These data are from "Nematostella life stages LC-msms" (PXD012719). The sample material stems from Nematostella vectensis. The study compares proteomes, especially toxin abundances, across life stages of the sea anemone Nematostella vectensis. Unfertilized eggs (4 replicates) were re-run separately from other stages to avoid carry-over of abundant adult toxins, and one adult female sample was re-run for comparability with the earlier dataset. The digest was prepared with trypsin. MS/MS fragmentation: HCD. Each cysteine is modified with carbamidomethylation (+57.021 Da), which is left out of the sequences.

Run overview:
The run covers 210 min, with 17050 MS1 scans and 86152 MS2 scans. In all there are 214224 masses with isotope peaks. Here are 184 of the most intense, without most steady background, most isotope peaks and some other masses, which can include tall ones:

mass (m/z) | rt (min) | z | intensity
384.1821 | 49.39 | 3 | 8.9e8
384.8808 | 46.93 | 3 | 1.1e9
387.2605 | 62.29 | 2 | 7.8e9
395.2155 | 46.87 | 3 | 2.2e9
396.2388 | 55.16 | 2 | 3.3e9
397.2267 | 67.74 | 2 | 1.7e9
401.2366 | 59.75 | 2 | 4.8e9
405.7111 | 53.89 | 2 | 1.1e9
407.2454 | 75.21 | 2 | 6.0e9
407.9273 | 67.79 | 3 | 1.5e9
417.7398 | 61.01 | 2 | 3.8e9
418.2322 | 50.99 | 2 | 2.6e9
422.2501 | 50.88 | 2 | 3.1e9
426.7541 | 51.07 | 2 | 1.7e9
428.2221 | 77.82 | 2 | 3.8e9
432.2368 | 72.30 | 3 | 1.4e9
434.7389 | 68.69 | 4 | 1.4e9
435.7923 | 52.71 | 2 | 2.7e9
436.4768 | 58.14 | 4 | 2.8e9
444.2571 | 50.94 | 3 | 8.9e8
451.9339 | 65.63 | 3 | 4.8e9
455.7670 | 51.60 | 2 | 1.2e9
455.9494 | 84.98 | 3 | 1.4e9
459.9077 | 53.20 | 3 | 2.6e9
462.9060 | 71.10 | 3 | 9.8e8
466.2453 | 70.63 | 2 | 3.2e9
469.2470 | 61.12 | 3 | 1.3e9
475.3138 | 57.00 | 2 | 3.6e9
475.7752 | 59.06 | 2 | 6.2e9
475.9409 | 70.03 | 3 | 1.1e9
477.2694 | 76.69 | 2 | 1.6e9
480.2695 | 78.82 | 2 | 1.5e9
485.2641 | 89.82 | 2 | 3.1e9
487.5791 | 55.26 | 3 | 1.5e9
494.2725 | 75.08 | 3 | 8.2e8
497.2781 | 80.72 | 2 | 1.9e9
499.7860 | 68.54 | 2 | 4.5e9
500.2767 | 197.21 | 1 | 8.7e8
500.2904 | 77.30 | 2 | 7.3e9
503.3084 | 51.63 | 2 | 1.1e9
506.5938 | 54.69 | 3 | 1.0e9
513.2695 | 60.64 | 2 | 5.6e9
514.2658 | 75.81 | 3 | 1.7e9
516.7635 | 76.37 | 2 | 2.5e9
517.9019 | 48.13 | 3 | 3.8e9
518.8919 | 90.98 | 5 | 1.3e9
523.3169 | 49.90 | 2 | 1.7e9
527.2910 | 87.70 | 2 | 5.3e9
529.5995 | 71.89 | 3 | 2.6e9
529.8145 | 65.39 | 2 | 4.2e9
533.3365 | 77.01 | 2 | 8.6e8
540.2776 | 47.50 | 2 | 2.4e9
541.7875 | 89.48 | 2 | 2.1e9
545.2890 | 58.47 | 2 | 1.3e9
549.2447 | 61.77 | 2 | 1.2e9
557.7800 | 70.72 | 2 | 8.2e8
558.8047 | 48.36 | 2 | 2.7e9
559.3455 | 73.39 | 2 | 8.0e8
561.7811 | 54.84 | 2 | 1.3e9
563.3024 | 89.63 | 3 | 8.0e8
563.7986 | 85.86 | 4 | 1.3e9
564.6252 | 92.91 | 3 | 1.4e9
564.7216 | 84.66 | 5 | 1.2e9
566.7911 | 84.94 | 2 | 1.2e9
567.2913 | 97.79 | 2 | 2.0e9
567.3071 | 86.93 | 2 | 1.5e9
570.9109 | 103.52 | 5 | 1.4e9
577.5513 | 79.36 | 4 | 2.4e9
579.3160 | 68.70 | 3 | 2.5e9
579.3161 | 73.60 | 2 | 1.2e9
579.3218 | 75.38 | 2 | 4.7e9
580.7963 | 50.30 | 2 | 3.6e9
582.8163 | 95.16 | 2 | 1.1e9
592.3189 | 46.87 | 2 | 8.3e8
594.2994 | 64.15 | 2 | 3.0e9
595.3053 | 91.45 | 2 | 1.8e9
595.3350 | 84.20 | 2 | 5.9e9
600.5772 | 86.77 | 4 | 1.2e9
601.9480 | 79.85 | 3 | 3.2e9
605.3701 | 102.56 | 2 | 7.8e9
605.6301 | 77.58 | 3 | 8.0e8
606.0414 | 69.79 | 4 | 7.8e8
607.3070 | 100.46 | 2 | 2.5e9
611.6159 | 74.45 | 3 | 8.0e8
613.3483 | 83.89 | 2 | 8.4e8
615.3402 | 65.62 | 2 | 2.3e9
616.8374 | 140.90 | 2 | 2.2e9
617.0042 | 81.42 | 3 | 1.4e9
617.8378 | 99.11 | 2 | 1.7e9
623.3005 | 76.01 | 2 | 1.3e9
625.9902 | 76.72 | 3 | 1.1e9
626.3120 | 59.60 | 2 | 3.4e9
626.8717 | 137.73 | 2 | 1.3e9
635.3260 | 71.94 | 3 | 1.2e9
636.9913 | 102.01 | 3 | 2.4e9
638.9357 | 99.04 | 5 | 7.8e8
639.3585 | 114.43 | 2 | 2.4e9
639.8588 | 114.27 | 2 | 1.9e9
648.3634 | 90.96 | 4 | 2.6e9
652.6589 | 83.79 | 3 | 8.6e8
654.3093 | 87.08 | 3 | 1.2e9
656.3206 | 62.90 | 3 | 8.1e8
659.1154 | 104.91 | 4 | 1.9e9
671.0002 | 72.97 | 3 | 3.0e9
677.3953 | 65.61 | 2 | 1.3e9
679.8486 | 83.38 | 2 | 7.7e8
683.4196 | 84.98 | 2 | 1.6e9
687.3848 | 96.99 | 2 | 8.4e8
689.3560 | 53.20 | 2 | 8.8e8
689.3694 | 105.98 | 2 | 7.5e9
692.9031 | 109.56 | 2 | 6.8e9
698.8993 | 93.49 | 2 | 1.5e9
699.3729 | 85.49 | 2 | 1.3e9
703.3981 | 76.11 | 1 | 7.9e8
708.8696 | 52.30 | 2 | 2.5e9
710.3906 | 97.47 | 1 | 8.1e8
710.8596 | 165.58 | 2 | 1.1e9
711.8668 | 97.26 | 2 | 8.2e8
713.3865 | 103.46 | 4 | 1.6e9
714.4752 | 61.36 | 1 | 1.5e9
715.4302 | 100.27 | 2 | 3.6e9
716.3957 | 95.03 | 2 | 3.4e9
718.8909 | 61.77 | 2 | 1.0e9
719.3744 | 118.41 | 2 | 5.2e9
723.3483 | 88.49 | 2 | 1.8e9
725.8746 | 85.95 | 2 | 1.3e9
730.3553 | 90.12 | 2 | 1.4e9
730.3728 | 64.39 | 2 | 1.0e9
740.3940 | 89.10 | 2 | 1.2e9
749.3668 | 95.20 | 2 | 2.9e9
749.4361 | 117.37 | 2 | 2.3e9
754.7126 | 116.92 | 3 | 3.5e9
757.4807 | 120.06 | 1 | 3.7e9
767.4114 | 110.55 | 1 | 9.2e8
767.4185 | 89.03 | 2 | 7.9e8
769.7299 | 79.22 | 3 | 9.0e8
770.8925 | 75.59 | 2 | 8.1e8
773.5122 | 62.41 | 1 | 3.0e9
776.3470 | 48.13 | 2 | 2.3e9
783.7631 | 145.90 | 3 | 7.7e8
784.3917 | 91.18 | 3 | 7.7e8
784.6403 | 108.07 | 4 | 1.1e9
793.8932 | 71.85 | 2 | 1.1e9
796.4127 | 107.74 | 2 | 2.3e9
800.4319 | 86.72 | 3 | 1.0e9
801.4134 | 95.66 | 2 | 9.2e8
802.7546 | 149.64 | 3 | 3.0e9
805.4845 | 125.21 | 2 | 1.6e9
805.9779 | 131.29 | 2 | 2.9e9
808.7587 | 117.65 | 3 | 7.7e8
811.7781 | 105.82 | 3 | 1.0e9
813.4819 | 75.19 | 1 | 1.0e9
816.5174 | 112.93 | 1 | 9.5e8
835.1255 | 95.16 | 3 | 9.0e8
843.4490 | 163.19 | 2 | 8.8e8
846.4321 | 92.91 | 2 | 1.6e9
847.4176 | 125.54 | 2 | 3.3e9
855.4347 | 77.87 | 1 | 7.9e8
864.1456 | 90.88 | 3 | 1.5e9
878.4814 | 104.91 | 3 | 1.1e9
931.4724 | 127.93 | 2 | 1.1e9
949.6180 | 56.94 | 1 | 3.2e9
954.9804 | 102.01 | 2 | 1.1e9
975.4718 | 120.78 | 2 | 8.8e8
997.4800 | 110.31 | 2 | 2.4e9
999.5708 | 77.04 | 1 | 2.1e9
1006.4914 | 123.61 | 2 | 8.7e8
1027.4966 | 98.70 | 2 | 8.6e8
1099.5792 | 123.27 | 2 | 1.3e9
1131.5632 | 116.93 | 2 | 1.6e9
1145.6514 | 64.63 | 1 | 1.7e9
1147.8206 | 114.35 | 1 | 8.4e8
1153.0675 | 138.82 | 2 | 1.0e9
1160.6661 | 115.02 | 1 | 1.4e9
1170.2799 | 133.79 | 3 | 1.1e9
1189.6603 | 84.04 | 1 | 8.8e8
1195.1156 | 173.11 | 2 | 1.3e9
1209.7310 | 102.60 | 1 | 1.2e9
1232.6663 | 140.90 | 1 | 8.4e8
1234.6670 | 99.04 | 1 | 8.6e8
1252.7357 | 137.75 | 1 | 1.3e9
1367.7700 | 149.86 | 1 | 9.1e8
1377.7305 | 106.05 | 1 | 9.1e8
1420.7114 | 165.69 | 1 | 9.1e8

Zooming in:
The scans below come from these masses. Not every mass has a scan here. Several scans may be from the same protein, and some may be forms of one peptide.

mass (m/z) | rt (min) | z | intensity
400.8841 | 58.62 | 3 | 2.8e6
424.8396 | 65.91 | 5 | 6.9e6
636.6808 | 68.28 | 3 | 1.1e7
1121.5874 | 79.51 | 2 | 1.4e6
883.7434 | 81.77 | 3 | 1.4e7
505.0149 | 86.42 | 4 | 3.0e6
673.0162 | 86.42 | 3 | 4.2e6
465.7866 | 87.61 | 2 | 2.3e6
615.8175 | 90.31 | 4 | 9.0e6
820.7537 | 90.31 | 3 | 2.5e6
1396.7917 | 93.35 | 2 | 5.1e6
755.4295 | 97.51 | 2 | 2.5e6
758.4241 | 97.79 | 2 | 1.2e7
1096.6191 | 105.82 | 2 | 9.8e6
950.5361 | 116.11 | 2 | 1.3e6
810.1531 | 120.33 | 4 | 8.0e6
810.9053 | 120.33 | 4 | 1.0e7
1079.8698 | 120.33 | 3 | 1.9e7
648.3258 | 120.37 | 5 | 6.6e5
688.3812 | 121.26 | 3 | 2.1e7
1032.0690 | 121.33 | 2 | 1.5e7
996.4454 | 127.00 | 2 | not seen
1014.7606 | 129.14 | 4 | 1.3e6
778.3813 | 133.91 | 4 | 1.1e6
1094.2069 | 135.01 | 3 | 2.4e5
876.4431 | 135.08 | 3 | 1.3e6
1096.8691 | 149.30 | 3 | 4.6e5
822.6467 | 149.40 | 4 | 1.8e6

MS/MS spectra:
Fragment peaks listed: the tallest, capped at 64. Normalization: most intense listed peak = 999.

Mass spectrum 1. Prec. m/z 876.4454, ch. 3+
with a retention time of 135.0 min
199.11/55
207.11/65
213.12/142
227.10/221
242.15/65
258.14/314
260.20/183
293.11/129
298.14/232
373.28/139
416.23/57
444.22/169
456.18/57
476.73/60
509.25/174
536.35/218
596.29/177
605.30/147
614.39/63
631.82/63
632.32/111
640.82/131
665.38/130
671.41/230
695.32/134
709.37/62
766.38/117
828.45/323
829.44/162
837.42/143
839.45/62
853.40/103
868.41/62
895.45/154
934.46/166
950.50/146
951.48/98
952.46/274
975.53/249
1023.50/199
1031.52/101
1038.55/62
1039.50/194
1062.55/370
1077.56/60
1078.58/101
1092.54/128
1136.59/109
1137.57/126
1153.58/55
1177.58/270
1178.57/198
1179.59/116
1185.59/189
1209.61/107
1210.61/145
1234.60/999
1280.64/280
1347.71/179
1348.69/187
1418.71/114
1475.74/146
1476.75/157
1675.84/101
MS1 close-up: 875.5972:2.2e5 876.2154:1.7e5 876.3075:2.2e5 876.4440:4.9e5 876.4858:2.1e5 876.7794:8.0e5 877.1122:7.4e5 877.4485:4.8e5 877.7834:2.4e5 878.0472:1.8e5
Peaks accounted for: 242.15 = int LGA, 258.14 = b3, 260.20 = y2, 293.11 = int YE, 373.28 = y3, 416.23 = a4, 444.22 = b4, 456.18 = int YEY, 476.73 = b9^2+, 536.35 = y4, 605.30 = b12^2+, 631.82 = b13-H2O^2+, 632.32 = b13-NH3^2+, 640.82 = b13^2+, 665.38 = y5, 828.45 = y6, 853.40 = b8, 934.46 = b9-H2O, 952.46 = b9, 1039.50 = b10, 1062.55 = y8, 1092.54 = y20^2+, 1177.58 = y9, 1185.59 = y21^2+, 1209.61 = b12, 1210.61 = b12 isotope, 1234.60 = y10, 1280.64 = b13, 1418.71 = y12, 1475.74 = y13, 1476.75 = y13 isotope, 1675.84 = y15
Best candidate: TGVWGSQHVSLGALGDSFYEYLLK
Match probability: 0.99
Source protein: alpha-1,2-Mannosidase (NEMVEDRAFT_v1g112545, A7SBV5)

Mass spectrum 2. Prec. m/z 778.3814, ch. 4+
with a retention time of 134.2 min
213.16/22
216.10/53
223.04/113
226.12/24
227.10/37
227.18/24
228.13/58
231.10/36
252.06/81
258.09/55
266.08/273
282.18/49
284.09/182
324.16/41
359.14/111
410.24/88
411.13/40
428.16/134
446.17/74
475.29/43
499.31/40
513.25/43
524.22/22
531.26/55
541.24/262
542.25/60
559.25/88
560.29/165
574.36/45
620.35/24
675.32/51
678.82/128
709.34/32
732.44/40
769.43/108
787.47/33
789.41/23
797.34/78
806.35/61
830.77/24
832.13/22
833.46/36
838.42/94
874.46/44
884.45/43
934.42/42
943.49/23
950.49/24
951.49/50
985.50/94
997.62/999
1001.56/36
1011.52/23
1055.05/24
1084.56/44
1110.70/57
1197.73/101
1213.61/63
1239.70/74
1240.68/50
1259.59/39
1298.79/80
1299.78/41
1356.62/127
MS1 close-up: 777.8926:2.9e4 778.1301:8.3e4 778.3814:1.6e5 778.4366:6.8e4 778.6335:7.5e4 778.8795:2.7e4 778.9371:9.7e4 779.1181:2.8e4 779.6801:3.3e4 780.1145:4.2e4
Peaks accounted for: 213.16 = b2, 560.29 = y5, 675.32 = y6, 678.82 = y12^2+, 806.35 = y7, 838.42 = b8, 934.42 = y8, 985.50 = b9, 1084.56 = b10, 1213.61 = b11, 1259.59 = y11, 1356.62 = y12
Best candidate: LVGDPNLEFVEMPALQPPEVQMDPNMAK picked at isotope +1
Match probability: 0.90
Source protein: GTP-binding nuclear protein (NEMVEDRAFT_v1g170199, A7SG05)

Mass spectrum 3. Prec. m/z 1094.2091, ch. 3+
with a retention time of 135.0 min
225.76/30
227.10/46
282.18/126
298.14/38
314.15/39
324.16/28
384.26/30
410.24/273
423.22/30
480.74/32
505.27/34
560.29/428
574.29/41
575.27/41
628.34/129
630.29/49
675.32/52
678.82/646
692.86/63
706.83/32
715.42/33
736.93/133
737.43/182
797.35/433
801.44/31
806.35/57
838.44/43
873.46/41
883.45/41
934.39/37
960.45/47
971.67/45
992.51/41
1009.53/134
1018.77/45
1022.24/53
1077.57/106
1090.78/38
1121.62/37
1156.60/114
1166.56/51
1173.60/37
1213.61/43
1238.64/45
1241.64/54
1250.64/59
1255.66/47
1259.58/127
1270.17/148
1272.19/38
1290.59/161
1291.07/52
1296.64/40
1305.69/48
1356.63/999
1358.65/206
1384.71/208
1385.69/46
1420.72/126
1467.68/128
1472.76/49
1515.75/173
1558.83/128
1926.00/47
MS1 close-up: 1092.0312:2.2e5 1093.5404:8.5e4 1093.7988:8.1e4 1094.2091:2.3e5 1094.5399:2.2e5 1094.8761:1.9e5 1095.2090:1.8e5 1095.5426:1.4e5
Peaks accounted for: 227.10 = int PE, 282.18 = int PAL, 324.16 = int PPE, 384.26 = b3, 410.24 = int PALQ, 423.22 = int PPEV, 505.27 = b9^2+, 560.29 = y5, 628.34 = b11^2+, 630.29 = y11^2+, 675.32 = y6, 678.82 = y12^2+, 692.86 = b12^2+, 806.35 = y7, 883.45 = y16^2+, 992.51 = b9-NH3, 1009.53 = b9, 1156.60 = b10, 1238.64 = b11-NH3, 1255.66 = b11, 1259.58 = y11, 1356.63 = y12, 1384.71 = b12, 1467.68 = y13-NH3, 1515.75 = b13
Best candidate: (carb)-KLVGDPNLEFVEMPALQPPEVQMDPNMAK
Match probability: 0.30
Source protein: GTP-binding nuclear protein (NEMVEDRAFT_v1g170199, A7SG05), if the peptide is right

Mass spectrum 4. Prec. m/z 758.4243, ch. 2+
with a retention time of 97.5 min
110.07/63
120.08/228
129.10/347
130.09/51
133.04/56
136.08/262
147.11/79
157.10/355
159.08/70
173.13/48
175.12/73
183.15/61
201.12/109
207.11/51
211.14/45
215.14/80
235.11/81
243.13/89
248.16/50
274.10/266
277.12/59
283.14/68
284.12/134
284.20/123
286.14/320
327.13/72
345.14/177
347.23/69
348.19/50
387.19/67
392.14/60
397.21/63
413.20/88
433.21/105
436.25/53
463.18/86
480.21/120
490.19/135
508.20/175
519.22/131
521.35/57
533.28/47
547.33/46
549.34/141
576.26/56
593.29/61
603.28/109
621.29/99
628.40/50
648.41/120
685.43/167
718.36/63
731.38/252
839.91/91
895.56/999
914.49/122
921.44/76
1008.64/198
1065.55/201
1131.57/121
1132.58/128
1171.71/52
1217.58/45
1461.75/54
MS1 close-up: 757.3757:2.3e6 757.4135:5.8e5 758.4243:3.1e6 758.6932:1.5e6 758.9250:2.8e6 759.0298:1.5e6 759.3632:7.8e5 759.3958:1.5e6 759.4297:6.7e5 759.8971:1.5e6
Peaks accounted for: 129.10 = y1-H2O, 130.09 = y1-NH3, 136.08 = immonium Y, 147.11 = y1, 159.08 = b2, 248.16 = y2, 274.10 = b3, 284.20 = int AIV, 327.13 = b4-H2O, 345.14 = b4, 347.23 = y3, 348.19 = int AYL, 436.25 = int PLGPA, 480.21 = a5, 490.19 = b5-H2O, 508.20 = b5, 549.34 = int PLGPAI, 593.29 = a6, 603.28 = b6-H2O, 621.29 = b6, 628.40 = y6, 685.43 = y7, 895.56 = y9, 1008.64 = y10, 1171.71 = y11
Best candidate: TGDAYLPLGPAIVTK
Match probability: 0.99
Source protein: Fumarylacetoacetase-like C-terminal domain-containing protein (NEMVEDRAFT_v1g245160, A7SGM7)

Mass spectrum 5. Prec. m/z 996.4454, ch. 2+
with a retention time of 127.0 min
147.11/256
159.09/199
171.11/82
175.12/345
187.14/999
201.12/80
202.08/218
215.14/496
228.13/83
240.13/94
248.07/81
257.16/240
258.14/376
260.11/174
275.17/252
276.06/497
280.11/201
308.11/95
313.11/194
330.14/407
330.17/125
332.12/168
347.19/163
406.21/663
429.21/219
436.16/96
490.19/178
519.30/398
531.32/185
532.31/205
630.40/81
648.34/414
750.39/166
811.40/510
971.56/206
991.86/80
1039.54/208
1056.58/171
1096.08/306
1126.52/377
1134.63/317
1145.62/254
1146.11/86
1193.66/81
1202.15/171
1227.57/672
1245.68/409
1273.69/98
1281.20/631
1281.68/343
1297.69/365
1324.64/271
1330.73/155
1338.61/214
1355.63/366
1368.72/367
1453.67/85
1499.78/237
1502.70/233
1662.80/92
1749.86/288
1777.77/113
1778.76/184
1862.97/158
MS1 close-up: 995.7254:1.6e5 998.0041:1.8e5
Peaks accounted for: 147.11 = y1, 159.09 = immonium W, 187.14 = a2, 215.14 = b2, 248.07 = int DC-CO, 257.16 = y2-H2O, 258.14 = y2-NH3, 260.11 = int MQ, 275.17 = y2, 276.06 = int DC, 280.11 = int CF-CO, 308.11 = int CF, 406.21 = y3, 436.16 = int CFQ, 490.19 = b4, 519.30 = y4, 648.34 = y5, 811.40 = y6, 1126.52 = y8, 1227.57 = y9, 1338.61 = y10-NH3, 1355.63 = y10, 1502.70 = y11
Best candidate: TLDCFQTEWYELMQK
Match probability: 0.99
Source protein: Sperm-associated antigen 16 protein (NEMVEDRAFT_v1g192584, A7SR29)

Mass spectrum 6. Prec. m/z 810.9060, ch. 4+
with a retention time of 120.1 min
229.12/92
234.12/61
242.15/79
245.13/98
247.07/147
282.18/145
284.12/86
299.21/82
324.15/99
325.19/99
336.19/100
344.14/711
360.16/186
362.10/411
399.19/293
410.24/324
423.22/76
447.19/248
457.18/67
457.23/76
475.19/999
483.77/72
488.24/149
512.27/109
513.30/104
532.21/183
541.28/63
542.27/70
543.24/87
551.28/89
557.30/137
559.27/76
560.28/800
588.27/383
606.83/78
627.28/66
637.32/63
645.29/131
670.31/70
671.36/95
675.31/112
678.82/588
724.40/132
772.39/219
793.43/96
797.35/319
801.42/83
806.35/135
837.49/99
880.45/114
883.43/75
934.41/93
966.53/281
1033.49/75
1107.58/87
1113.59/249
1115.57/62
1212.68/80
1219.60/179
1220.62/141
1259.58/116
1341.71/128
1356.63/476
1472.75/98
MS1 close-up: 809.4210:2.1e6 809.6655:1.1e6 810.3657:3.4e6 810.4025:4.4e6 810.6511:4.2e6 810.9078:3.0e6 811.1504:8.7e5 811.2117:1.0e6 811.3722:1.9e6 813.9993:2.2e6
Peaks accounted for: 282.18 = int PAL, 324.15 = int PPE, 325.19 = int PNL, 360.16 = int VEM, 410.24 = b8-H2O^2+, 423.22 = int PPEV, 483.77 = b9^2+, 513.30 = b5, 551.28 = int PPEVQ, 557.30 = b10^2+, 560.28 = y5, 606.83 = b11^2+, 670.31 = y12-NH3^2+, 671.36 = b12^2+, 675.31 = y6, 678.82 = y12^2+, 724.40 = b7, 806.35 = y7, 837.49 = b8, 883.43 = y16^2+, 934.41 = y8, 966.53 = b9, 1033.49 = y9, 1113.59 = b10, 1212.68 = b11, 1259.58 = y11, 1341.71 = b12, 1356.63 = y12, 1472.75 = b13
Best candidate: KLVGDPNLEFVEMPALQPPEVQMDPNMAK picked at isotope +3
Match probability: 0.98
Source protein: GTP-binding nuclear protein (NEMVEDRAFT_v1g170199, A7SG05)

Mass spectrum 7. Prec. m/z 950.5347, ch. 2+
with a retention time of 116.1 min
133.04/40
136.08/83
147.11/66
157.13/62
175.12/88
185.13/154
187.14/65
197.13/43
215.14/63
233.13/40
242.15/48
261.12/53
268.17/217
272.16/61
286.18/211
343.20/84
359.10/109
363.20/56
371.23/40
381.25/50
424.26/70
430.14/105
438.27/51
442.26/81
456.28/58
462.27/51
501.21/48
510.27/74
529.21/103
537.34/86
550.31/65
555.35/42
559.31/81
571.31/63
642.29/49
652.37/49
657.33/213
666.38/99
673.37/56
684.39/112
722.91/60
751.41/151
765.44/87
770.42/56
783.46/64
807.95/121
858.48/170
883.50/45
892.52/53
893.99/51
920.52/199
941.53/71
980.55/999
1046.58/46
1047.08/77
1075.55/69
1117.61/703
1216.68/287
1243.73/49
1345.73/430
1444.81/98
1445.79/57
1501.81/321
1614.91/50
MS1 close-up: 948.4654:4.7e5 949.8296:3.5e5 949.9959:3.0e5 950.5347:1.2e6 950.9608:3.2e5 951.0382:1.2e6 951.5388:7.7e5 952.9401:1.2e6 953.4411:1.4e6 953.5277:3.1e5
Peaks accounted for: 157.13 = a2, 175.12 = y1, 185.13 = b2, 187.14 = int TL-CO, 197.13 = int TL-H2O, 215.14 = int TL, 268.17 = b3-H2O, 272.16 = int TLG, 286.18 = b3, 343.20 = int ATLG, 363.20 = y3, 371.23 = int TLGV, 381.25 = b4-H2O, 438.27 = b5-H2O, 456.28 = b5, 510.27 = y4, 537.34 = b6-H2O, 550.31 = y9-H2O^2+, 555.35 = b6, 559.31 = y9^2+, 657.33 = y5, 666.38 = b7-H2O, 673.37 = y11^2+, 684.39 = b7, 722.91 = y12^2+, 751.41 = y13^2+, 765.44 = b8-H2O, 770.42 = y6, 783.46 = b8, 807.95 = y14^2+, 858.48 = y15^2+, 883.50 = y7, 892.52 = a9, 893.99 = y16^2+, 920.52 = b9, 941.53 = prec-H2O^2+, 980.55 = y8, 1117.61 = y9, 1216.68 = y10, 1243.73 = b12, 1345.73 = y11, 1501.81 = y13, 1614.91 = y14
Best candidate: IATLGVEVHPLIFFTSR
Match probability: 0.99
Source protein: GTP-binding nuclear protein (NEMVEDRAFT_v1g170199, A7SG05)

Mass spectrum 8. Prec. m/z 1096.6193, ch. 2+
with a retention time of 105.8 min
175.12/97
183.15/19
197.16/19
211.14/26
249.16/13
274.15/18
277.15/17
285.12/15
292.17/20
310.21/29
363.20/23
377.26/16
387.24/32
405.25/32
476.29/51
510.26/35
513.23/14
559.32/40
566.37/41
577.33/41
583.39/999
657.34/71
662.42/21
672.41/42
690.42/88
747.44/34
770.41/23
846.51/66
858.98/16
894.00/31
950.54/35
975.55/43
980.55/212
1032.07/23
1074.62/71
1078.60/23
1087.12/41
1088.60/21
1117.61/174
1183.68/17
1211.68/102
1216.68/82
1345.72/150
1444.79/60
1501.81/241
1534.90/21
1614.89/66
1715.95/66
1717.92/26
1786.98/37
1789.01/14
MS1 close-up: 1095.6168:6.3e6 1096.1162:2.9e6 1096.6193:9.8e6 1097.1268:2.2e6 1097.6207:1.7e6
Peaks accounted for: 175.12 = y1, 183.15 = int PL-CO, 211.14 = int PL, 249.16 = int YI-CO, 274.15 = b2-H2O, 277.15 = int YI, 292.17 = b2, 363.20 = y3, 377.26 = a3, 387.24 = b3-H2O, 405.25 = b3, 476.29 = b4, 510.26 = y4, 559.32 = b5-H2O, 577.33 = b5, 657.34 = y5, 662.42 = a6, 672.41 = b6-H2O, 690.42 = b6, 747.44 = b7, 770.41 = y6, 846.51 = b8, 894.00 = y16^2+, 950.54 = y17^2+, 975.55 = b9, 980.55 = y8, 1032.07 = y18^2+, 1074.62 = b10, 1117.61 = y9, 1183.68 = a11, 1211.68 = b11, 1216.68 = y10, 1345.72 = y11, 1444.79 = y12, 1501.81 = y13, 1534.90 = b14, 1614.89 = y14, 1715.95 = y15, 1786.98 = y16
Best candidate: KYIATLGVEVHPLIFFTSR picked at isotope +1
Match probability: 0.99
Source protein: GTP-binding nuclear protein (NEMVEDRAFT_v1g170199, A7SG05)

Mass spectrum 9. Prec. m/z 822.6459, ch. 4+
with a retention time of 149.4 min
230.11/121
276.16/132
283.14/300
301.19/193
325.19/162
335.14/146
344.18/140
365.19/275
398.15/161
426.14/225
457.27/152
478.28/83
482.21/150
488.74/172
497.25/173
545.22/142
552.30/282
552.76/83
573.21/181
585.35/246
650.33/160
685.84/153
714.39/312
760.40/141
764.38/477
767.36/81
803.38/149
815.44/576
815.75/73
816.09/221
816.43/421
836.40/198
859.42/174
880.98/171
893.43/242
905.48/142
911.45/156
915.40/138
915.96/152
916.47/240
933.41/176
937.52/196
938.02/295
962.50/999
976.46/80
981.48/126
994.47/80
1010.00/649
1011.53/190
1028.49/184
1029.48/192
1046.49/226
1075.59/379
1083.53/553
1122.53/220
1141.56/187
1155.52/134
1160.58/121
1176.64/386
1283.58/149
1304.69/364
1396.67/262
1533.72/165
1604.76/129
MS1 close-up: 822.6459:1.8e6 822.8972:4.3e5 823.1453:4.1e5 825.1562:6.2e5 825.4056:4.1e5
Peaks accounted for: 276.16 = y2, 365.19 = b3, 478.28 = b4, 488.74 = b9-H2O^2+, 552.30 = y4, 552.76 = b10-H2O^2+, 650.33 = b6, 764.38 = y6, 767.36 = y12^2+, 836.40 = b7, 859.42 = y14^2+, 893.43 = b8, 911.45 = y7, 915.96 = y15^2+, 976.46 = b9-H2O, 981.48 = y16^2+, 994.47 = b9, 1010.00 = y17^2+, 1083.53 = y18^2+, 1122.53 = b10, 1155.52 = y9, 1283.58 = y10, 1396.67 = y11, 1533.72 = y12, 1604.76 = y13
Best candidate: LNHIGDWGTQFGMLIAHLQDEFPDYLEK
Match probability: 0.90
Source protein: Arginine--tRNA ligase, cytoplasmic (NEMVEDRAFT_v1g229489, A7S644)

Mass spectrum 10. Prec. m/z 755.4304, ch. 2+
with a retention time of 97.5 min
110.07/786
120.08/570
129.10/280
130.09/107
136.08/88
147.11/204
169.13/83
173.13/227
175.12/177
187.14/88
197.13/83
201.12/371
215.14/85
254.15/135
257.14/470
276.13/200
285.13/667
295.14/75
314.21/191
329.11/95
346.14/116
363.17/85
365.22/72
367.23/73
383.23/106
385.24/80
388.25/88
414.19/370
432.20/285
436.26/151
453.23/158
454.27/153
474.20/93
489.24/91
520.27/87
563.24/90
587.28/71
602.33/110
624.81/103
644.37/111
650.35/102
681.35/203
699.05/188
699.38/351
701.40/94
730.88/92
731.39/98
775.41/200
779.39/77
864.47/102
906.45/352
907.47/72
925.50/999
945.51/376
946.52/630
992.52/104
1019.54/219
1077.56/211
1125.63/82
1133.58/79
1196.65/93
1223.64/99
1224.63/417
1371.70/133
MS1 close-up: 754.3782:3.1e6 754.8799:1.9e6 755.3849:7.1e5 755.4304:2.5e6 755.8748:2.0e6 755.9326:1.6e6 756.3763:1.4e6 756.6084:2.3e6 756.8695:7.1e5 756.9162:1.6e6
Peaks accounted for: 129.10 = y1-H2O, 130.09 = y1-NH3, 147.11 = y1, 173.13 = a2, 201.12 = b2, 314.21 = b3, 367.23 = b4-H2O, 385.24 = b4, 454.27 = b5-H2O, 650.35 = int PPNDLI, 731.39 = y6, 925.50 = y8, 1125.63 = y10, 1196.65 = y11
Best candidate: SIIASLPPNDLIEK
Match probability: 0.90
Source protein: Arginine--tRNA ligase, cytoplasmic (NEMVEDRAFT_v1g229489, A7S644)

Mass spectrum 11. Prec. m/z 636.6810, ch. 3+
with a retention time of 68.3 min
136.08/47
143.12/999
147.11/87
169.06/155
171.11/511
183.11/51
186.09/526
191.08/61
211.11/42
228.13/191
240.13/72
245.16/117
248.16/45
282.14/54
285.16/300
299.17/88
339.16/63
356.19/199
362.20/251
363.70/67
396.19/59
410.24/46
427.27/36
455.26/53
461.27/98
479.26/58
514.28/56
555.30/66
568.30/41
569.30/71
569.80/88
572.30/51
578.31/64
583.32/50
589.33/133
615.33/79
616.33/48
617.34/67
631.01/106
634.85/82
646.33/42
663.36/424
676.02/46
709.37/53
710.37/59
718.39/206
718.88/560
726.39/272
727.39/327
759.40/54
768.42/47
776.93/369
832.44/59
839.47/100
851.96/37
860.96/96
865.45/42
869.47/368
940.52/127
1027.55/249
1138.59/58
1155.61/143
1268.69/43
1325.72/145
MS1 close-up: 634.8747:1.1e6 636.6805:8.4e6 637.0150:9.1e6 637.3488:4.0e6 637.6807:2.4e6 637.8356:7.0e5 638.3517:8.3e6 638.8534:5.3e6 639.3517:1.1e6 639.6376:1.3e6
Peaks accounted for: 143.12 = a2, 147.11 = y1, 171.11 = b2, 186.09 = int GQ, 228.13 = b3, 248.16 = y2, 285.16 = int VGQ, 299.17 = int QGL, 339.16 = b4-NH3, 356.19 = b4, 362.20 = y4, 363.70 = y7^2+, 455.26 = b5, 461.27 = y5, 514.28 = y10^2+, 569.30 = y11-H2O^2+, 569.80 = y11-NH3^2+, 572.30 = y6-NH3, 578.31 = y11^2+, 583.32 = b6, 589.33 = y6, 631.01 = prec-NH3^3+, 634.85 = y12^2+, 663.36 = y13^2+, 718.39 = y14-H2O^2+, 718.88 = y14-NH3^2+, 726.39 = y7, 727.39 = y14^2+, 768.42 = y15-NH3^2+, 776.93 = y15^2+, 832.44 = y16-NH3^2+, 839.47 = y8, 860.96 = y17-NH3^2+, 869.47 = y17^2+, 940.52 = y9, 1027.55 = y10, 1138.59 = y11-NH3, 1155.61 = y11, 1268.69 = y12, 1325.72 = y13
Best candidate: AVGQVQGLQSTLHQVGGTK
Match probability: 0.99
Source protein: Sperm-associated antigen 16 protein (NEMVEDRAFT_v1g192584, A7SR29)

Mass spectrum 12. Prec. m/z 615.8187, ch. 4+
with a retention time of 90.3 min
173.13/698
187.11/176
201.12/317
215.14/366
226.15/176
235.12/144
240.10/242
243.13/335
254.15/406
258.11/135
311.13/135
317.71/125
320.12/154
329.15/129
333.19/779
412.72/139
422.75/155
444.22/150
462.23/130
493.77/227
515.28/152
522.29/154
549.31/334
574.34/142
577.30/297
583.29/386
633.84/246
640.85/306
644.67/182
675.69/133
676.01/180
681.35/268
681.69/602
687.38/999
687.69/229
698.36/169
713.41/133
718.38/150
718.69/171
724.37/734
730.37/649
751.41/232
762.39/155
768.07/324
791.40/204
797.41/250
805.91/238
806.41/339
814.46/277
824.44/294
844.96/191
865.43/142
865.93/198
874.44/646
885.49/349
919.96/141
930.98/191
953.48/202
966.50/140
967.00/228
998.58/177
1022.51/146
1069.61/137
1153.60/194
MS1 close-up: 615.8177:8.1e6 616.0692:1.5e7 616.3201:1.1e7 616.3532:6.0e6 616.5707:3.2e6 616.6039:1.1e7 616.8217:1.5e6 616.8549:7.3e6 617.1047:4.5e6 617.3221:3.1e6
Peaks accounted for: 173.13 = int SL-CO, 201.12 = int SL, 215.14 = int LE-CO, 226.15 = int PK, 235.12 = int HP, 240.10 = int EQ-H2O, 243.13 = int LE, 254.15 = b3-H2O, 258.11 = int EQ, 311.13 = int EQA-H2O, 329.15 = int EQA, 333.19 = y2, 412.72 = y6^2+, 444.22 = y3-H2O, 462.23 = y3, 577.30 = y9^2+, 583.29 = y14^3+, 633.84 = y10^2+, 644.67 = y16^3+, 687.38 = y5, 698.36 = y11^2+, 730.37 = y18^3+, 768.07 = y19^3+, 797.41 = y13-NH3^2+, 805.91 = y13^2+, 806.41 = y13^2+ isotope, 824.44 = y6, 865.43 = y14-H2O^2+, 865.93 = y14-NH3^2+, 874.44 = y14^2+, 930.98 = y15^2+, 953.48 = y7, 966.50 = y16^2+, 967.00 = y16^2+ isotope, 1153.60 = y9
Best candidate: ASLEQAIHNTEISLEHPKEWK
Match probability: 0.99
Source protein: Arginine--tRNA ligase, cytoplasmic (NEMVEDRAFT_v1g229489, A7S644)
Likely also present: SVKPHILSVFGDIALATGPHFKK [z=4] - 187.11 = b2, 549.31 = b5, 713.41 = y6, 885.49 = y8, 998.58 = y9, 1069.61 = y10

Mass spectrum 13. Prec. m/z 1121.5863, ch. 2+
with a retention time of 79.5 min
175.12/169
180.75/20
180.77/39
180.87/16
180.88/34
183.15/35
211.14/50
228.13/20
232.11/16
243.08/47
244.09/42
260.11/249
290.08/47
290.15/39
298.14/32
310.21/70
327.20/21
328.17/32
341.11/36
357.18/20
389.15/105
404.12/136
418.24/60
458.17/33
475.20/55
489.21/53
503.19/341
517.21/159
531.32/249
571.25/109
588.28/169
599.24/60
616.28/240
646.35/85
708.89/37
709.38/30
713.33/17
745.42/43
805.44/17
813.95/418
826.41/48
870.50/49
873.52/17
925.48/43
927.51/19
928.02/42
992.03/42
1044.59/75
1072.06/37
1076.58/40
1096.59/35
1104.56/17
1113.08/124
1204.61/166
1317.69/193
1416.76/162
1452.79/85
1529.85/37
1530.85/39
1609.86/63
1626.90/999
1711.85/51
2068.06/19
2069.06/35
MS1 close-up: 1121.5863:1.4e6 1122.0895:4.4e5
Peaks accounted for: 175.12 = y1, 183.15 = int IP-CO, 211.14 = int IP, 228.13 = int NI, 232.11 = a2, 244.09 = int EN, 260.11 = b2, 290.08 = int CE, 290.15 = y2, 310.21 = int PIV, 357.18 = int ENI, 389.15 = b3, 404.12 = int CEN, 418.24 = y3, 475.20 = a4, 503.19 = b4, 517.21 = int CENI, 531.32 = y4, 588.28 = a5, 616.28 = b5, 646.35 = y5, 708.89 = y12^2+, 713.33 = b6, 745.42 = y6, 805.44 = y14-NH3^2+, 813.95 = y14^2+, 826.41 = b7, 870.50 = y15^2+, 873.52 = y7, 925.48 = b8, 927.51 = y16^2+, 992.03 = y17^2+, 1072.06 = y18^2+, 1113.08 = prec-NH3^2+, 1204.61 = y10, 1317.69 = y11, 1416.76 = y12, 1529.85 = y13, 1530.85 = y13 isotope, 1609.86 = y14-NH3, 1626.90 = y14, 1711.85 = b15, 2068.06 = b18, 2069.06 = b18 isotope
Best candidate: VCENIPIVLCGNKVDIKDR
Match probability: 0.99
Source protein: GTP-binding nuclear protein (NEMVEDRAFT_v1g170199, A7SG05)

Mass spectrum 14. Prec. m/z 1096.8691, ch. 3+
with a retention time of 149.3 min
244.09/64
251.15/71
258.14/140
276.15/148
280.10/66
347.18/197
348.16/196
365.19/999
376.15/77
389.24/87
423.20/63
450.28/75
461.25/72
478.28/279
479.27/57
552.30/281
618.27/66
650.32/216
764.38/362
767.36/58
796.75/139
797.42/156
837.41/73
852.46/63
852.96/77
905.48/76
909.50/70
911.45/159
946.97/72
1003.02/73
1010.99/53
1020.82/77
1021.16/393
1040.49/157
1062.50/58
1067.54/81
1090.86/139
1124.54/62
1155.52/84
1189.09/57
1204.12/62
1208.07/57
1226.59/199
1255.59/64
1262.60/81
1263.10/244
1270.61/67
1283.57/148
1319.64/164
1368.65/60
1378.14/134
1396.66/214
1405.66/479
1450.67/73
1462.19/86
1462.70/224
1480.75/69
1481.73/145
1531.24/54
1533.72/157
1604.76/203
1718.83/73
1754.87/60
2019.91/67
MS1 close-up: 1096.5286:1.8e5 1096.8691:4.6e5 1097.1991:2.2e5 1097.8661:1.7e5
Peaks accounted for: 244.09 = int QD, 251.15 = int HI, 258.14 = y2-H2O, 276.15 = y2, 347.18 = b3-H2O, 348.16 = b3-NH3, 365.19 = b3, 376.15 = int PDY, 389.24 = y3, 423.20 = int HIGD, 450.28 = a4, 461.25 = b4-NH3, 478.28 = b4, 552.30 = y4, 618.27 = int PDYLE, 650.32 = b6, 764.38 = y6, 767.36 = y12^2+, 911.45 = y7, 1003.02 = b18^2+, 1020.82 = y26^3+, 1021.16 = y26^3+ isotope, 1040.49 = y8, 1090.86 = prec-NH3^3+, 1124.54 = b20^2+, 1155.52 = y9, 1226.59 = y21^2+, 1262.60 = b22^2+, 1263.10 = b22^2+ isotope, 1283.57 = y10, 1319.64 = y22^2+, 1368.65 = b24^2+, 1396.66 = y11, 1405.66 = y24^2+, 1462.19 = y25^2+, 1462.70 = y25^2+ isotope, 1533.72 = y12, 1604.76 = y13, 1754.87 = b16
Best candidate: LNHIGDWGTQFGMLIAHLQDEFPDYLEK picked at isotope +1
Match probability: 0.99
Source protein: Arginine--tRNA ligase, cytoplasmic (NEMVEDRAFT_v1g229489, A7S644)

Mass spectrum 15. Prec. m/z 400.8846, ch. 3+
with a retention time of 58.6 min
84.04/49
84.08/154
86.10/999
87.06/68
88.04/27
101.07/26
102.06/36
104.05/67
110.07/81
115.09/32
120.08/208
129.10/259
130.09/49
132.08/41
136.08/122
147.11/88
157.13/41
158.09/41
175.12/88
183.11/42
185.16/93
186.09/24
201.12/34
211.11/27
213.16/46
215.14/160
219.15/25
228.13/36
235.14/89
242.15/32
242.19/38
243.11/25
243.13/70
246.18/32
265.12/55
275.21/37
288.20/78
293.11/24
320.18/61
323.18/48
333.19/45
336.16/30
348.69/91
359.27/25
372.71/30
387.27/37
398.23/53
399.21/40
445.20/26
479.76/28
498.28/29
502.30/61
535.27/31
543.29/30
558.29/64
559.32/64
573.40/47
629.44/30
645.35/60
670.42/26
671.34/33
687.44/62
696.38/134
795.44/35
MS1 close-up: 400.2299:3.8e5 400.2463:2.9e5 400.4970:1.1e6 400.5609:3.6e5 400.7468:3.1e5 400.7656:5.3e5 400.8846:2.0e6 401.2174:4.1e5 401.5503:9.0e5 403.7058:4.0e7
Peaks accounted for: 84.04 = immonium E-H2O, 86.10 = immonium L/I, 88.04 = immonium D, 102.06 = immonium E, 110.07 = immonium H, 136.08 = immonium Y, 158.09 = y1-NH3, 175.12 = y1, 185.16 = int VL-CO, 213.16 = int VL, 215.14 = a2, 243.13 = b2, 265.12 = int EY-CO, 288.20 = y2, 293.11 = int EY, 320.18 = y5^2+, 348.69 = y6^2+, 387.27 = y3, 398.23 = y7^2+, 479.76 = y8^2+, 502.30 = y4, 535.27 = y9-H2O^2+, 696.38 = y6, 795.44 = y7
Best candidate: LEYVGHDVLR
Match probability: 0.99
Source protein: Arginine--tRNA ligase, cytoplasmic (NEMVEDRAFT_v1g229489, A7S644)

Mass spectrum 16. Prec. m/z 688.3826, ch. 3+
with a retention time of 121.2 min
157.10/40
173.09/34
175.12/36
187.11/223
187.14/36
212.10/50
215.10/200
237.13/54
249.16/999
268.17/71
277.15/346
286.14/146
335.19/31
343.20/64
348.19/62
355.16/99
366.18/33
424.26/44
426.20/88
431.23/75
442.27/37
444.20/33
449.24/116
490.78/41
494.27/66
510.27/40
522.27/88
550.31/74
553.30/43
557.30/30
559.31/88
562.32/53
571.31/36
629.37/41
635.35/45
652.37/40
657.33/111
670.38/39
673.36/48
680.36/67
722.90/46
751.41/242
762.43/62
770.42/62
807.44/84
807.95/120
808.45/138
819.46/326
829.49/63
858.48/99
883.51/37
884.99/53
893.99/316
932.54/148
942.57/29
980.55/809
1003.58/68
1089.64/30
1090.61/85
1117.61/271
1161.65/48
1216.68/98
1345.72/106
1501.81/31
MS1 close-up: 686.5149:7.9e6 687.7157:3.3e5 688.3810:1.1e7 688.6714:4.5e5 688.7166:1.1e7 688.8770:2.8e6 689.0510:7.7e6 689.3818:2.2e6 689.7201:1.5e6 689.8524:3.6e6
Relative to scan 7, this peptide measures about 163.07 Da heavier. The peaks in common include scan 7's y11, y11^2+, y12^2+, y13, y13^2+, y14^2+, y15^2+ and y16^2+. Moved by the same mass: scan 7's b2 to 348.19 (b3 here), b3 to 449.24 (b4 here).
Peaks accounted for: 157.10 = int GV, 173.09 = int AT, 175.12 = y1, 237.13 = int VH, 249.16 = a2, 277.15 = b2, 286.14 = int GVE, 343.20 = int ATLG, 348.19 = b3, 366.18 = int EVH, 431.23 = b4-H2O, 449.24 = b4, 490.78 = y8^2+, 510.27 = y4, 550.31 = y9-H2O^2+, 559.31 = y9^2+, 562.32 = b5, 657.33 = y5, 673.36 = y11^2+, 722.90 = y12^2+, 751.41 = y13^2+, 770.42 = y6, 807.95 = y14^2+, 808.45 = y14^2+ isotope, 858.48 = y15^2+, 883.51 = y7, 884.99 = y16-H2O^2+, 893.99 = y16^2+, 980.55 = y8, 1117.61 = y9, 1216.68 = y10, 1345.72 = y11, 1501.81 = y13
Best candidate: YIATLGVEVHPLIFFTSR
Match probability: 0.99
Source protein: GTP-binding nuclear protein (NEMVEDRAFT_v1g170199, A7SG05)

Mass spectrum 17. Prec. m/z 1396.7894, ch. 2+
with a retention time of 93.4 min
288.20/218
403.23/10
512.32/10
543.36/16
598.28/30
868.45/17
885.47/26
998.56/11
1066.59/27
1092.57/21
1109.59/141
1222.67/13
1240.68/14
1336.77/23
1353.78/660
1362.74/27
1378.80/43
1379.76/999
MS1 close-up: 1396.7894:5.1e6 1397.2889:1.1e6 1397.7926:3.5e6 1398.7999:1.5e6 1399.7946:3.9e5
Peaks accounted for: none made
Best candidate: no peptide assigned

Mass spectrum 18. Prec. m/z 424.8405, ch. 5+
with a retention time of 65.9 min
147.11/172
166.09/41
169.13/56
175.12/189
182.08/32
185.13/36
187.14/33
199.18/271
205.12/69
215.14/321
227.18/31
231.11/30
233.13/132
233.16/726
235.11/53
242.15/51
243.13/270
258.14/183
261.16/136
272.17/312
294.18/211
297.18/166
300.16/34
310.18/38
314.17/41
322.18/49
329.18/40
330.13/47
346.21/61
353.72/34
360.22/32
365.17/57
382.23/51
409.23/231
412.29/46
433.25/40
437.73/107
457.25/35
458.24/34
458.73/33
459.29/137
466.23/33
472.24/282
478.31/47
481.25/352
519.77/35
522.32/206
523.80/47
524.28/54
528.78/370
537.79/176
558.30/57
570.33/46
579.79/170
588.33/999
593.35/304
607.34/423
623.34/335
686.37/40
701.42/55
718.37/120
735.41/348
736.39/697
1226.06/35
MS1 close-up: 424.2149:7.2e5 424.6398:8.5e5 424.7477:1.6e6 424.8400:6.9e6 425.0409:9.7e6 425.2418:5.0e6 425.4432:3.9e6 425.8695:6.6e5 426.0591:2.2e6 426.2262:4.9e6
Peaks accounted for: 175.12 = y1, 187.14 = a2, 205.12 = y3^2+, 215.14 = b2, 242.15 = int GLA, 258.14 = int SGL, 272.17 = y2, 297.18 = y5^2+, 322.18 = int ALH, 329.18 = int SGLA, 353.72 = y6^2+, 382.23 = y7^2+, 409.23 = y3, 437.73 = b8^2+, 472.24 = b9-H2O^2+, 481.25 = b9^2+, 522.32 = y4, 528.78 = b10-H2O^2+, 537.79 = b10^2+, 593.35 = y5
Best candidate: LTHSINAHSLPVSGLALHPR
Match probability: 0.99
Source protein: Sperm-associated antigen 16 protein (NEMVEDRAFT_v1g192584, A7SR29)

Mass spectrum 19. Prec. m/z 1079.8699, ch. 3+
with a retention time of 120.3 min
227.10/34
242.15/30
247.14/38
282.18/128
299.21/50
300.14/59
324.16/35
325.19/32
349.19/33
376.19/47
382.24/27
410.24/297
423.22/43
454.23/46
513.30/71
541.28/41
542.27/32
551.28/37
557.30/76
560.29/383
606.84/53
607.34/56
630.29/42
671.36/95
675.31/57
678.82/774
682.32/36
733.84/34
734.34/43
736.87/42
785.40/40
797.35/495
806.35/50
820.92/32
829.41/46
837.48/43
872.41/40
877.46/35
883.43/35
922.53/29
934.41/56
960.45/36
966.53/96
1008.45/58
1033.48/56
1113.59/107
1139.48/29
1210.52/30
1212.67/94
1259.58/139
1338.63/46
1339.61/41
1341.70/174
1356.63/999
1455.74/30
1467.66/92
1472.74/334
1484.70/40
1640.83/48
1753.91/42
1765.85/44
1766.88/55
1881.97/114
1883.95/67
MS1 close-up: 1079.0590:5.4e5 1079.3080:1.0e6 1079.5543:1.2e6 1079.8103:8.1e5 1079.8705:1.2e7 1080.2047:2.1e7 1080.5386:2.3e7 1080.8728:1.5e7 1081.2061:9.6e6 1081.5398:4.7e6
Peaks accounted for: 227.10 = int PE, 242.15 = int LQ, 247.14 = int FV, 282.18 = int PAL, 300.14 = int MPA, 324.16 = int PPE, 325.19 = int PNL, 349.19 = y3, 376.19 = int EFV, 410.24 = b8-H2O^2+, 423.22 = int PPEV, 454.23 = int PNLE, 513.30 = b5, 551.28 = int PPEVQ, 557.30 = b10^2+, 560.29 = y5, 606.84 = b11^2+, 607.34 = b11^2+ isotope, 630.29 = y11^2+, 671.36 = b12^2+, 675.31 = y6, 678.82 = y12^2+, 682.32 = int PPEVQM, 733.84 = y13-H2O^2+, 734.34 = y13-NH3^2+, 736.87 = b13^2+, 785.40 = b14^2+, 806.35 = y7, 820.92 = b15^2+, 837.48 = b8, 877.46 = b16^2+, 883.43 = y16^2+, 934.41 = y8, 966.53 = b9, 1033.48 = y9, 1113.59 = b10, 1212.67 = b11, 1259.58 = y11, 1338.63 = y12-H2O, 1339.61 = y12-NH3, 1341.70 = b12, 1356.63 = y12, 1455.74 = b13-NH3, 1467.66 = y13-NH3, 1472.74 = b13, 1484.70 = y13, 1640.83 = b15, 1753.91 = b16, 1765.85 = y16, 1881.97 = b17
Best candidate: KLVGDPNLEFVEMPALQPPEVQMDPNMAK
Match probability: 0.98
Source protein: GTP-binding nuclear protein (NEMVEDRAFT_v1g170199, A7SG05)

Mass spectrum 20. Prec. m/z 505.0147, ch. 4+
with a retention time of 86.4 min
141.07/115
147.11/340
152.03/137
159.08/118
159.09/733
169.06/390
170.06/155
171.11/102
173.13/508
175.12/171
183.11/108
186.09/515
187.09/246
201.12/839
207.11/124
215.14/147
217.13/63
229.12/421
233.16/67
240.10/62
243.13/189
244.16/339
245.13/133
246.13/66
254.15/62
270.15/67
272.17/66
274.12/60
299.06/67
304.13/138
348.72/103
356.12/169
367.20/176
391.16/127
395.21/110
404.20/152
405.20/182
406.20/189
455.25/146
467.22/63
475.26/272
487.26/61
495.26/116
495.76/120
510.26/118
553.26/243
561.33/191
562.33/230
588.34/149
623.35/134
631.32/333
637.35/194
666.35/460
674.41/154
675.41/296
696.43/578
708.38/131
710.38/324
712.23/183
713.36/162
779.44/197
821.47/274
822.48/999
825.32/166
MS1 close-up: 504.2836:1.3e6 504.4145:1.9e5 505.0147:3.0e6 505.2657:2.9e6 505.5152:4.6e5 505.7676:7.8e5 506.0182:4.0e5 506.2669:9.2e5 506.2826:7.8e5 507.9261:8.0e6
Relative to scan 12, this peptide measures about 443.22 Da lighter. Shifted by that mass: that scan's y5 to 244.16 (y2 here), y7 to 510.26 (y4 here), y9 to 710.38 (y6 here).
Peaks accounted for: 141.07 = b2-H2O, 147.11 = y1, 159.08 = b2, 244.16 = y2, 254.15 = b3-H2O, 487.26 = y17^4+, 510.26 = y4, 623.35 = y5, 710.38 = y6
Best candidate: ASLEQAIHNTEISLEHPK
Match probability: 0.90
Source protein: Arginine--tRNA ligase, cytoplasmic (NEMVEDRAFT_v1g229489, A7S644)

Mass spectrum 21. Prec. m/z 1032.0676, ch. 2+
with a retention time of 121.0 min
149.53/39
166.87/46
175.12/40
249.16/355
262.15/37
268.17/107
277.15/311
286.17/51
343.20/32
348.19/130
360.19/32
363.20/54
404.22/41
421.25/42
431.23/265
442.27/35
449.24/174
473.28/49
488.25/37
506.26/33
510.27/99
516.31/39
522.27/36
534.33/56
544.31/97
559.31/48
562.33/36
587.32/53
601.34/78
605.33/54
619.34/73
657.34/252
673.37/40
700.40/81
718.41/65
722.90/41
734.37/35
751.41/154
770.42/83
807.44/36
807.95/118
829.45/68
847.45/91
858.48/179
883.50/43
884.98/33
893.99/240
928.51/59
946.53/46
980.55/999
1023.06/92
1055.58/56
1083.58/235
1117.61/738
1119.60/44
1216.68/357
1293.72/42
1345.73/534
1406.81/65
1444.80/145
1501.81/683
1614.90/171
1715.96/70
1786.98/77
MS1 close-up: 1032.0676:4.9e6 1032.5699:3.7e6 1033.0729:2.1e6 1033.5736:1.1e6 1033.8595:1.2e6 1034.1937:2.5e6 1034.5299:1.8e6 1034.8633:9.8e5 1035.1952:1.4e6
The same neutral mass as scan 16, in a different charge state and at about the same time. Shared peaks include scan 16's y11, y11^2+, y12^2+, y13, y13^2+, y14^2+, y15^2+ and y16^2+.
Peaks accounted for: 249.16 = a2, 262.15 = y2, 277.15 = b2, 343.20 = int ATLG, 348.19 = b3, 363.20 = y3, 421.25 = a4, 431.23 = b4-H2O, 449.24 = b4, 510.27 = y4, 534.33 = a5, 544.31 = b5-H2O, 559.31 = y9^2+, 562.33 = b5, 601.34 = b6-H2O, 619.34 = b6, 657.34 = y5, 673.37 = y11^2+, 700.40 = b7-H2O, 718.41 = b7, 722.90 = y12^2+, 751.41 = y13^2+, 770.42 = y6, 807.95 = y14^2+, 829.45 = b8-H2O, 847.45 = b8, 858.48 = y15^2+, 883.50 = y7, 884.98 = y16-H2O^2+, 893.99 = y16^2+, 928.51 = b9-H2O, 946.53 = b9, 980.55 = y8, 1023.06 = prec-H2O^2+, 1055.58 = a10, 1083.58 = b10, 1117.61 = y9, 1216.68 = y10, 1293.72 = b12, 1345.73 = y11, 1406.81 = b13, 1444.80 = y12, 1501.81 = y13, 1614.90 = y14, 1715.96 = y15, 1786.98 = y16
Best candidate: YIATLGVEVHPLIFFTSR
Match probability: 0.99
Source protein: GTP-binding nuclear protein (NEMVEDRAFT_v1g170199, A7SG05)

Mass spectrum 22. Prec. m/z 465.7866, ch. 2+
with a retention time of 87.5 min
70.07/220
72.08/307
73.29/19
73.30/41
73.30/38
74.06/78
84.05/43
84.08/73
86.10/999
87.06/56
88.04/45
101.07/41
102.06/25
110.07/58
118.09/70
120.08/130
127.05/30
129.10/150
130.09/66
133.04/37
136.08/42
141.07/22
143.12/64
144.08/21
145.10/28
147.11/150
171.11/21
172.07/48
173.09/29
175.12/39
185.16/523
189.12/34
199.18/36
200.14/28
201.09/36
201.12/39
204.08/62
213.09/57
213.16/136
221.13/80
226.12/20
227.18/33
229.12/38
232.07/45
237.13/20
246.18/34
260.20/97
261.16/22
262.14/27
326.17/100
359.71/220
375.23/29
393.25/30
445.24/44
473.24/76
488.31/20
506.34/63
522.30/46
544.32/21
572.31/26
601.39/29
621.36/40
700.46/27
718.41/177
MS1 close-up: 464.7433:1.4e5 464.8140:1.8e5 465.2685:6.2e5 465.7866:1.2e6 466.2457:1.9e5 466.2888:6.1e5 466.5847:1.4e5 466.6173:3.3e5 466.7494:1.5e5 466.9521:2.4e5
Peaks accounted for: 70.07 = immonium P, 72.08 = immonium V, 84.08 = immonium K-NH3, 86.10 = immonium L/I, 88.04 = immonium D, 120.08 = immonium F, 129.10 = y1-H2O, 130.09 = y1-NH3, 147.11 = y1, 185.16 = a2, 201.12 = int DL-CO, 213.09 = int PD, 213.16 = b2, 229.12 = int DL, 246.18 = y2, 261.16 = int LF, 326.17 = int PDL, 359.71 = y6^2+, 393.25 = y3, 473.24 = int PDLF, 506.34 = y4, 572.31 = int PDLFV, 621.36 = y5, 718.41 = y6
Best candidate: IVPDLFVK
Match probability: 0.99
Source protein: Sperm-associated antigen 16 protein (NEMVEDRAFT_v1g192584, A7SR29)

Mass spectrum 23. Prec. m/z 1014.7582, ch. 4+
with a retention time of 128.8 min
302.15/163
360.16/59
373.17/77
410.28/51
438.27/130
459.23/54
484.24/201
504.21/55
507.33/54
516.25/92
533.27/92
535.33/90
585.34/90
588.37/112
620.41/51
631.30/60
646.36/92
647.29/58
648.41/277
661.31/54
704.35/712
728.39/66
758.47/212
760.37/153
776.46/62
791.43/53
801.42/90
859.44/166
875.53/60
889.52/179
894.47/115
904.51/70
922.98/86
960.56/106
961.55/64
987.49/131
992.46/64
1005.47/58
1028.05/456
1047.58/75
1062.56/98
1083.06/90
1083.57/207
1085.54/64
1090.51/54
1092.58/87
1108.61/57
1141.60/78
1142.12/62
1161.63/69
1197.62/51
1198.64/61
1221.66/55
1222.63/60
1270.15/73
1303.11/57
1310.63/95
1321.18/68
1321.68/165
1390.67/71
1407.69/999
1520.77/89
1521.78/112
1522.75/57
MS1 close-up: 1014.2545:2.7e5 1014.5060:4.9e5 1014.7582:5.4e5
Peaks accounted for: 302.15 = int MGL, 484.24 = int PAVTD, 585.34 = b6, 588.37 = y5, 648.41 = int PPILVQ, 758.47 = y7, 801.42 = b8, 889.52 = y8, 960.56 = y9, 1047.58 = y10, 1108.61 = b11, 1161.63 = y11, 1303.11 = y23^2+, 1321.68 = y12, 1407.69 = y25-H2O^2+, 1520.77 = y27-H2O^2+
Best candidate: VAFPAVTDPPILVQSTQNDKFGDYQCNSAMGLSQILK picked at isotope +3
Match probability: 0.85
Source protein: Arginine--tRNA ligase, cytoplasmic (NEMVEDRAFT_v1g229489, A7S644)

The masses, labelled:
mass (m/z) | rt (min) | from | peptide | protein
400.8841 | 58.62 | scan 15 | LEYVGHDVLR | Arginine--tRNA ligase, cytoplasmic (A7S644)
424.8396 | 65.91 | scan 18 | LTHSINAHSLPVSGLALHPR | Sperm-associated antigen 16 protein (A7SR29)
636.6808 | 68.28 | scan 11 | AVGQVQGLQSTLHQVGGTK | Sperm-associated antigen 16 protein (A7SR29)
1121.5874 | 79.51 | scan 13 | VCENIPIVLCGNKVDIKDR | GTP-binding nuclear protein (A7SG05)
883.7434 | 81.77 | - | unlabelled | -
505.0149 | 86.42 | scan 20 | ASLEQAIHNTEISLEHPK | Arginine--tRNA ligase, cytoplasmic (A7S644)
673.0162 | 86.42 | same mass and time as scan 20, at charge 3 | ASLEQAIHNTEISLEHPK | Arginine--tRNA ligase, cytoplasmic (A7S644)
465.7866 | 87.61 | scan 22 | IVPDLFVK | Sperm-associated antigen 16 protein (A7SR29)
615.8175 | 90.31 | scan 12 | ASLEQAIHNTEISLEHPKEWK | Arginine--tRNA ligase, cytoplasmic (A7S644)
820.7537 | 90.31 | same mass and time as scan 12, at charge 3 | ASLEQAIHNTEISLEHPKEWK | Arginine--tRNA ligase, cytoplasmic (A7S644)
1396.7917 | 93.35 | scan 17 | unlabelled | -
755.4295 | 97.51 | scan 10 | SIIASLPPNDLIEK | Arginine--tRNA ligase, cytoplasmic (A7S644)
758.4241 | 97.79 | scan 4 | TGDAYLPLGPAIVTK | Fumarylacetoacetase-like C-terminal domain-containing protein (A7SGM7)
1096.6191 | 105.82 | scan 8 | KYIATLGVEVHPLIFFTSR picked at isotope +1 | GTP-binding nuclear protein (A7SG05)
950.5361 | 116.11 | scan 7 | IATLGVEVHPLIFFTSR | GTP-binding nuclear protein (A7SG05)
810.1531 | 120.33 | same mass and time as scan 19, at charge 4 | KLVGDPNLEFVEMPALQPPEVQMDPNMAK | GTP-binding nuclear protein (A7SG05)
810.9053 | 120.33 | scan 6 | KLVGDPNLEFVEMPALQPPEVQMDPNMAK picked at isotope +3 | GTP-binding nuclear protein (A7SG05)
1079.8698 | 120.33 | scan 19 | KLVGDPNLEFVEMPALQPPEVQMDPNMAK | GTP-binding nuclear protein (A7SG05)
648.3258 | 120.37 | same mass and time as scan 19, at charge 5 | KLVGDPNLEFVEMPALQPPEVQMDPNMAK | GTP-binding nuclear protein (A7SG05)
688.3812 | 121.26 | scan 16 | YIATLGVEVHPLIFFTSR | GTP-binding nuclear protein (A7SG05)
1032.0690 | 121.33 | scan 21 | YIATLGVEVHPLIFFTSR | GTP-binding nuclear protein (A7SG05)
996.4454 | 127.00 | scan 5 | TLDCFQTEWYELMQK | Sperm-associated antigen 16 protein (A7SR29)
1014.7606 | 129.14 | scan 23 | VAFPAVTDPPILVQSTQNDKFGDYQCNSAMGLSQILK picked at isotope +3 | Arginine--tRNA ligase, cytoplasmic (A7S644)
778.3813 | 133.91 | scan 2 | LVGDPNLEFVEMPALQPPEVQMDPNMAK picked at isotope +1 | GTP-binding nuclear protein (A7SG05)
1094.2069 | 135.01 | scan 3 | (carb)-KLVGDPNLEFVEMPALQPPEVQMDPNMAK (only a guess) | GTP-binding nuclear protein (A7SG05), if the peptide is right
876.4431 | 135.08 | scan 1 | TGVWGSQHVSLGALGDSFYEYLLK | alpha-1,2-Mannosidase (A7SBV5)
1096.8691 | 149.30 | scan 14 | LNHIGDWGTQFGMLIAHLQDEFPDYLEK picked at isotope +1 | Arginine--tRNA ligase, cytoplasmic (A7S644)
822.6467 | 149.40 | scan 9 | LNHIGDWGTQFGMLIAHLQDEFPDYLEK | Arginine--tRNA ligase, cytoplasmic (A7S644)

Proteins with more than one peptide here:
- Scans 2, 6, 7, 8, 13, 16, 19 and 21: 6 peptides of GTP-binding nuclear protein (NEMVEDRAFT_v1g170199, A7SG05). These scans cover residues 38-56, 111-129 and 167-195 of its 217 residues. Scan 3 may belong here too.
- Scans 5, 11, 18 and 22: 4 peptides of Sperm-associated antigen 16 protein (NEMVEDRAFT_v1g192584, A7SR29). These scans cover residues 92-106, 116-123, 218-236 and 305-324 of its 592 residues.
- Scans 9, 10, 12, 14, 15, 20 and 23: 6 peptides of Arginine--tRNA ligase, cytoplasmic (NEMVEDRAFT_v1g229489, A7S644). These scans cover residues 18-54, 68-81, 153-190 and 481-501 of its 588 residues.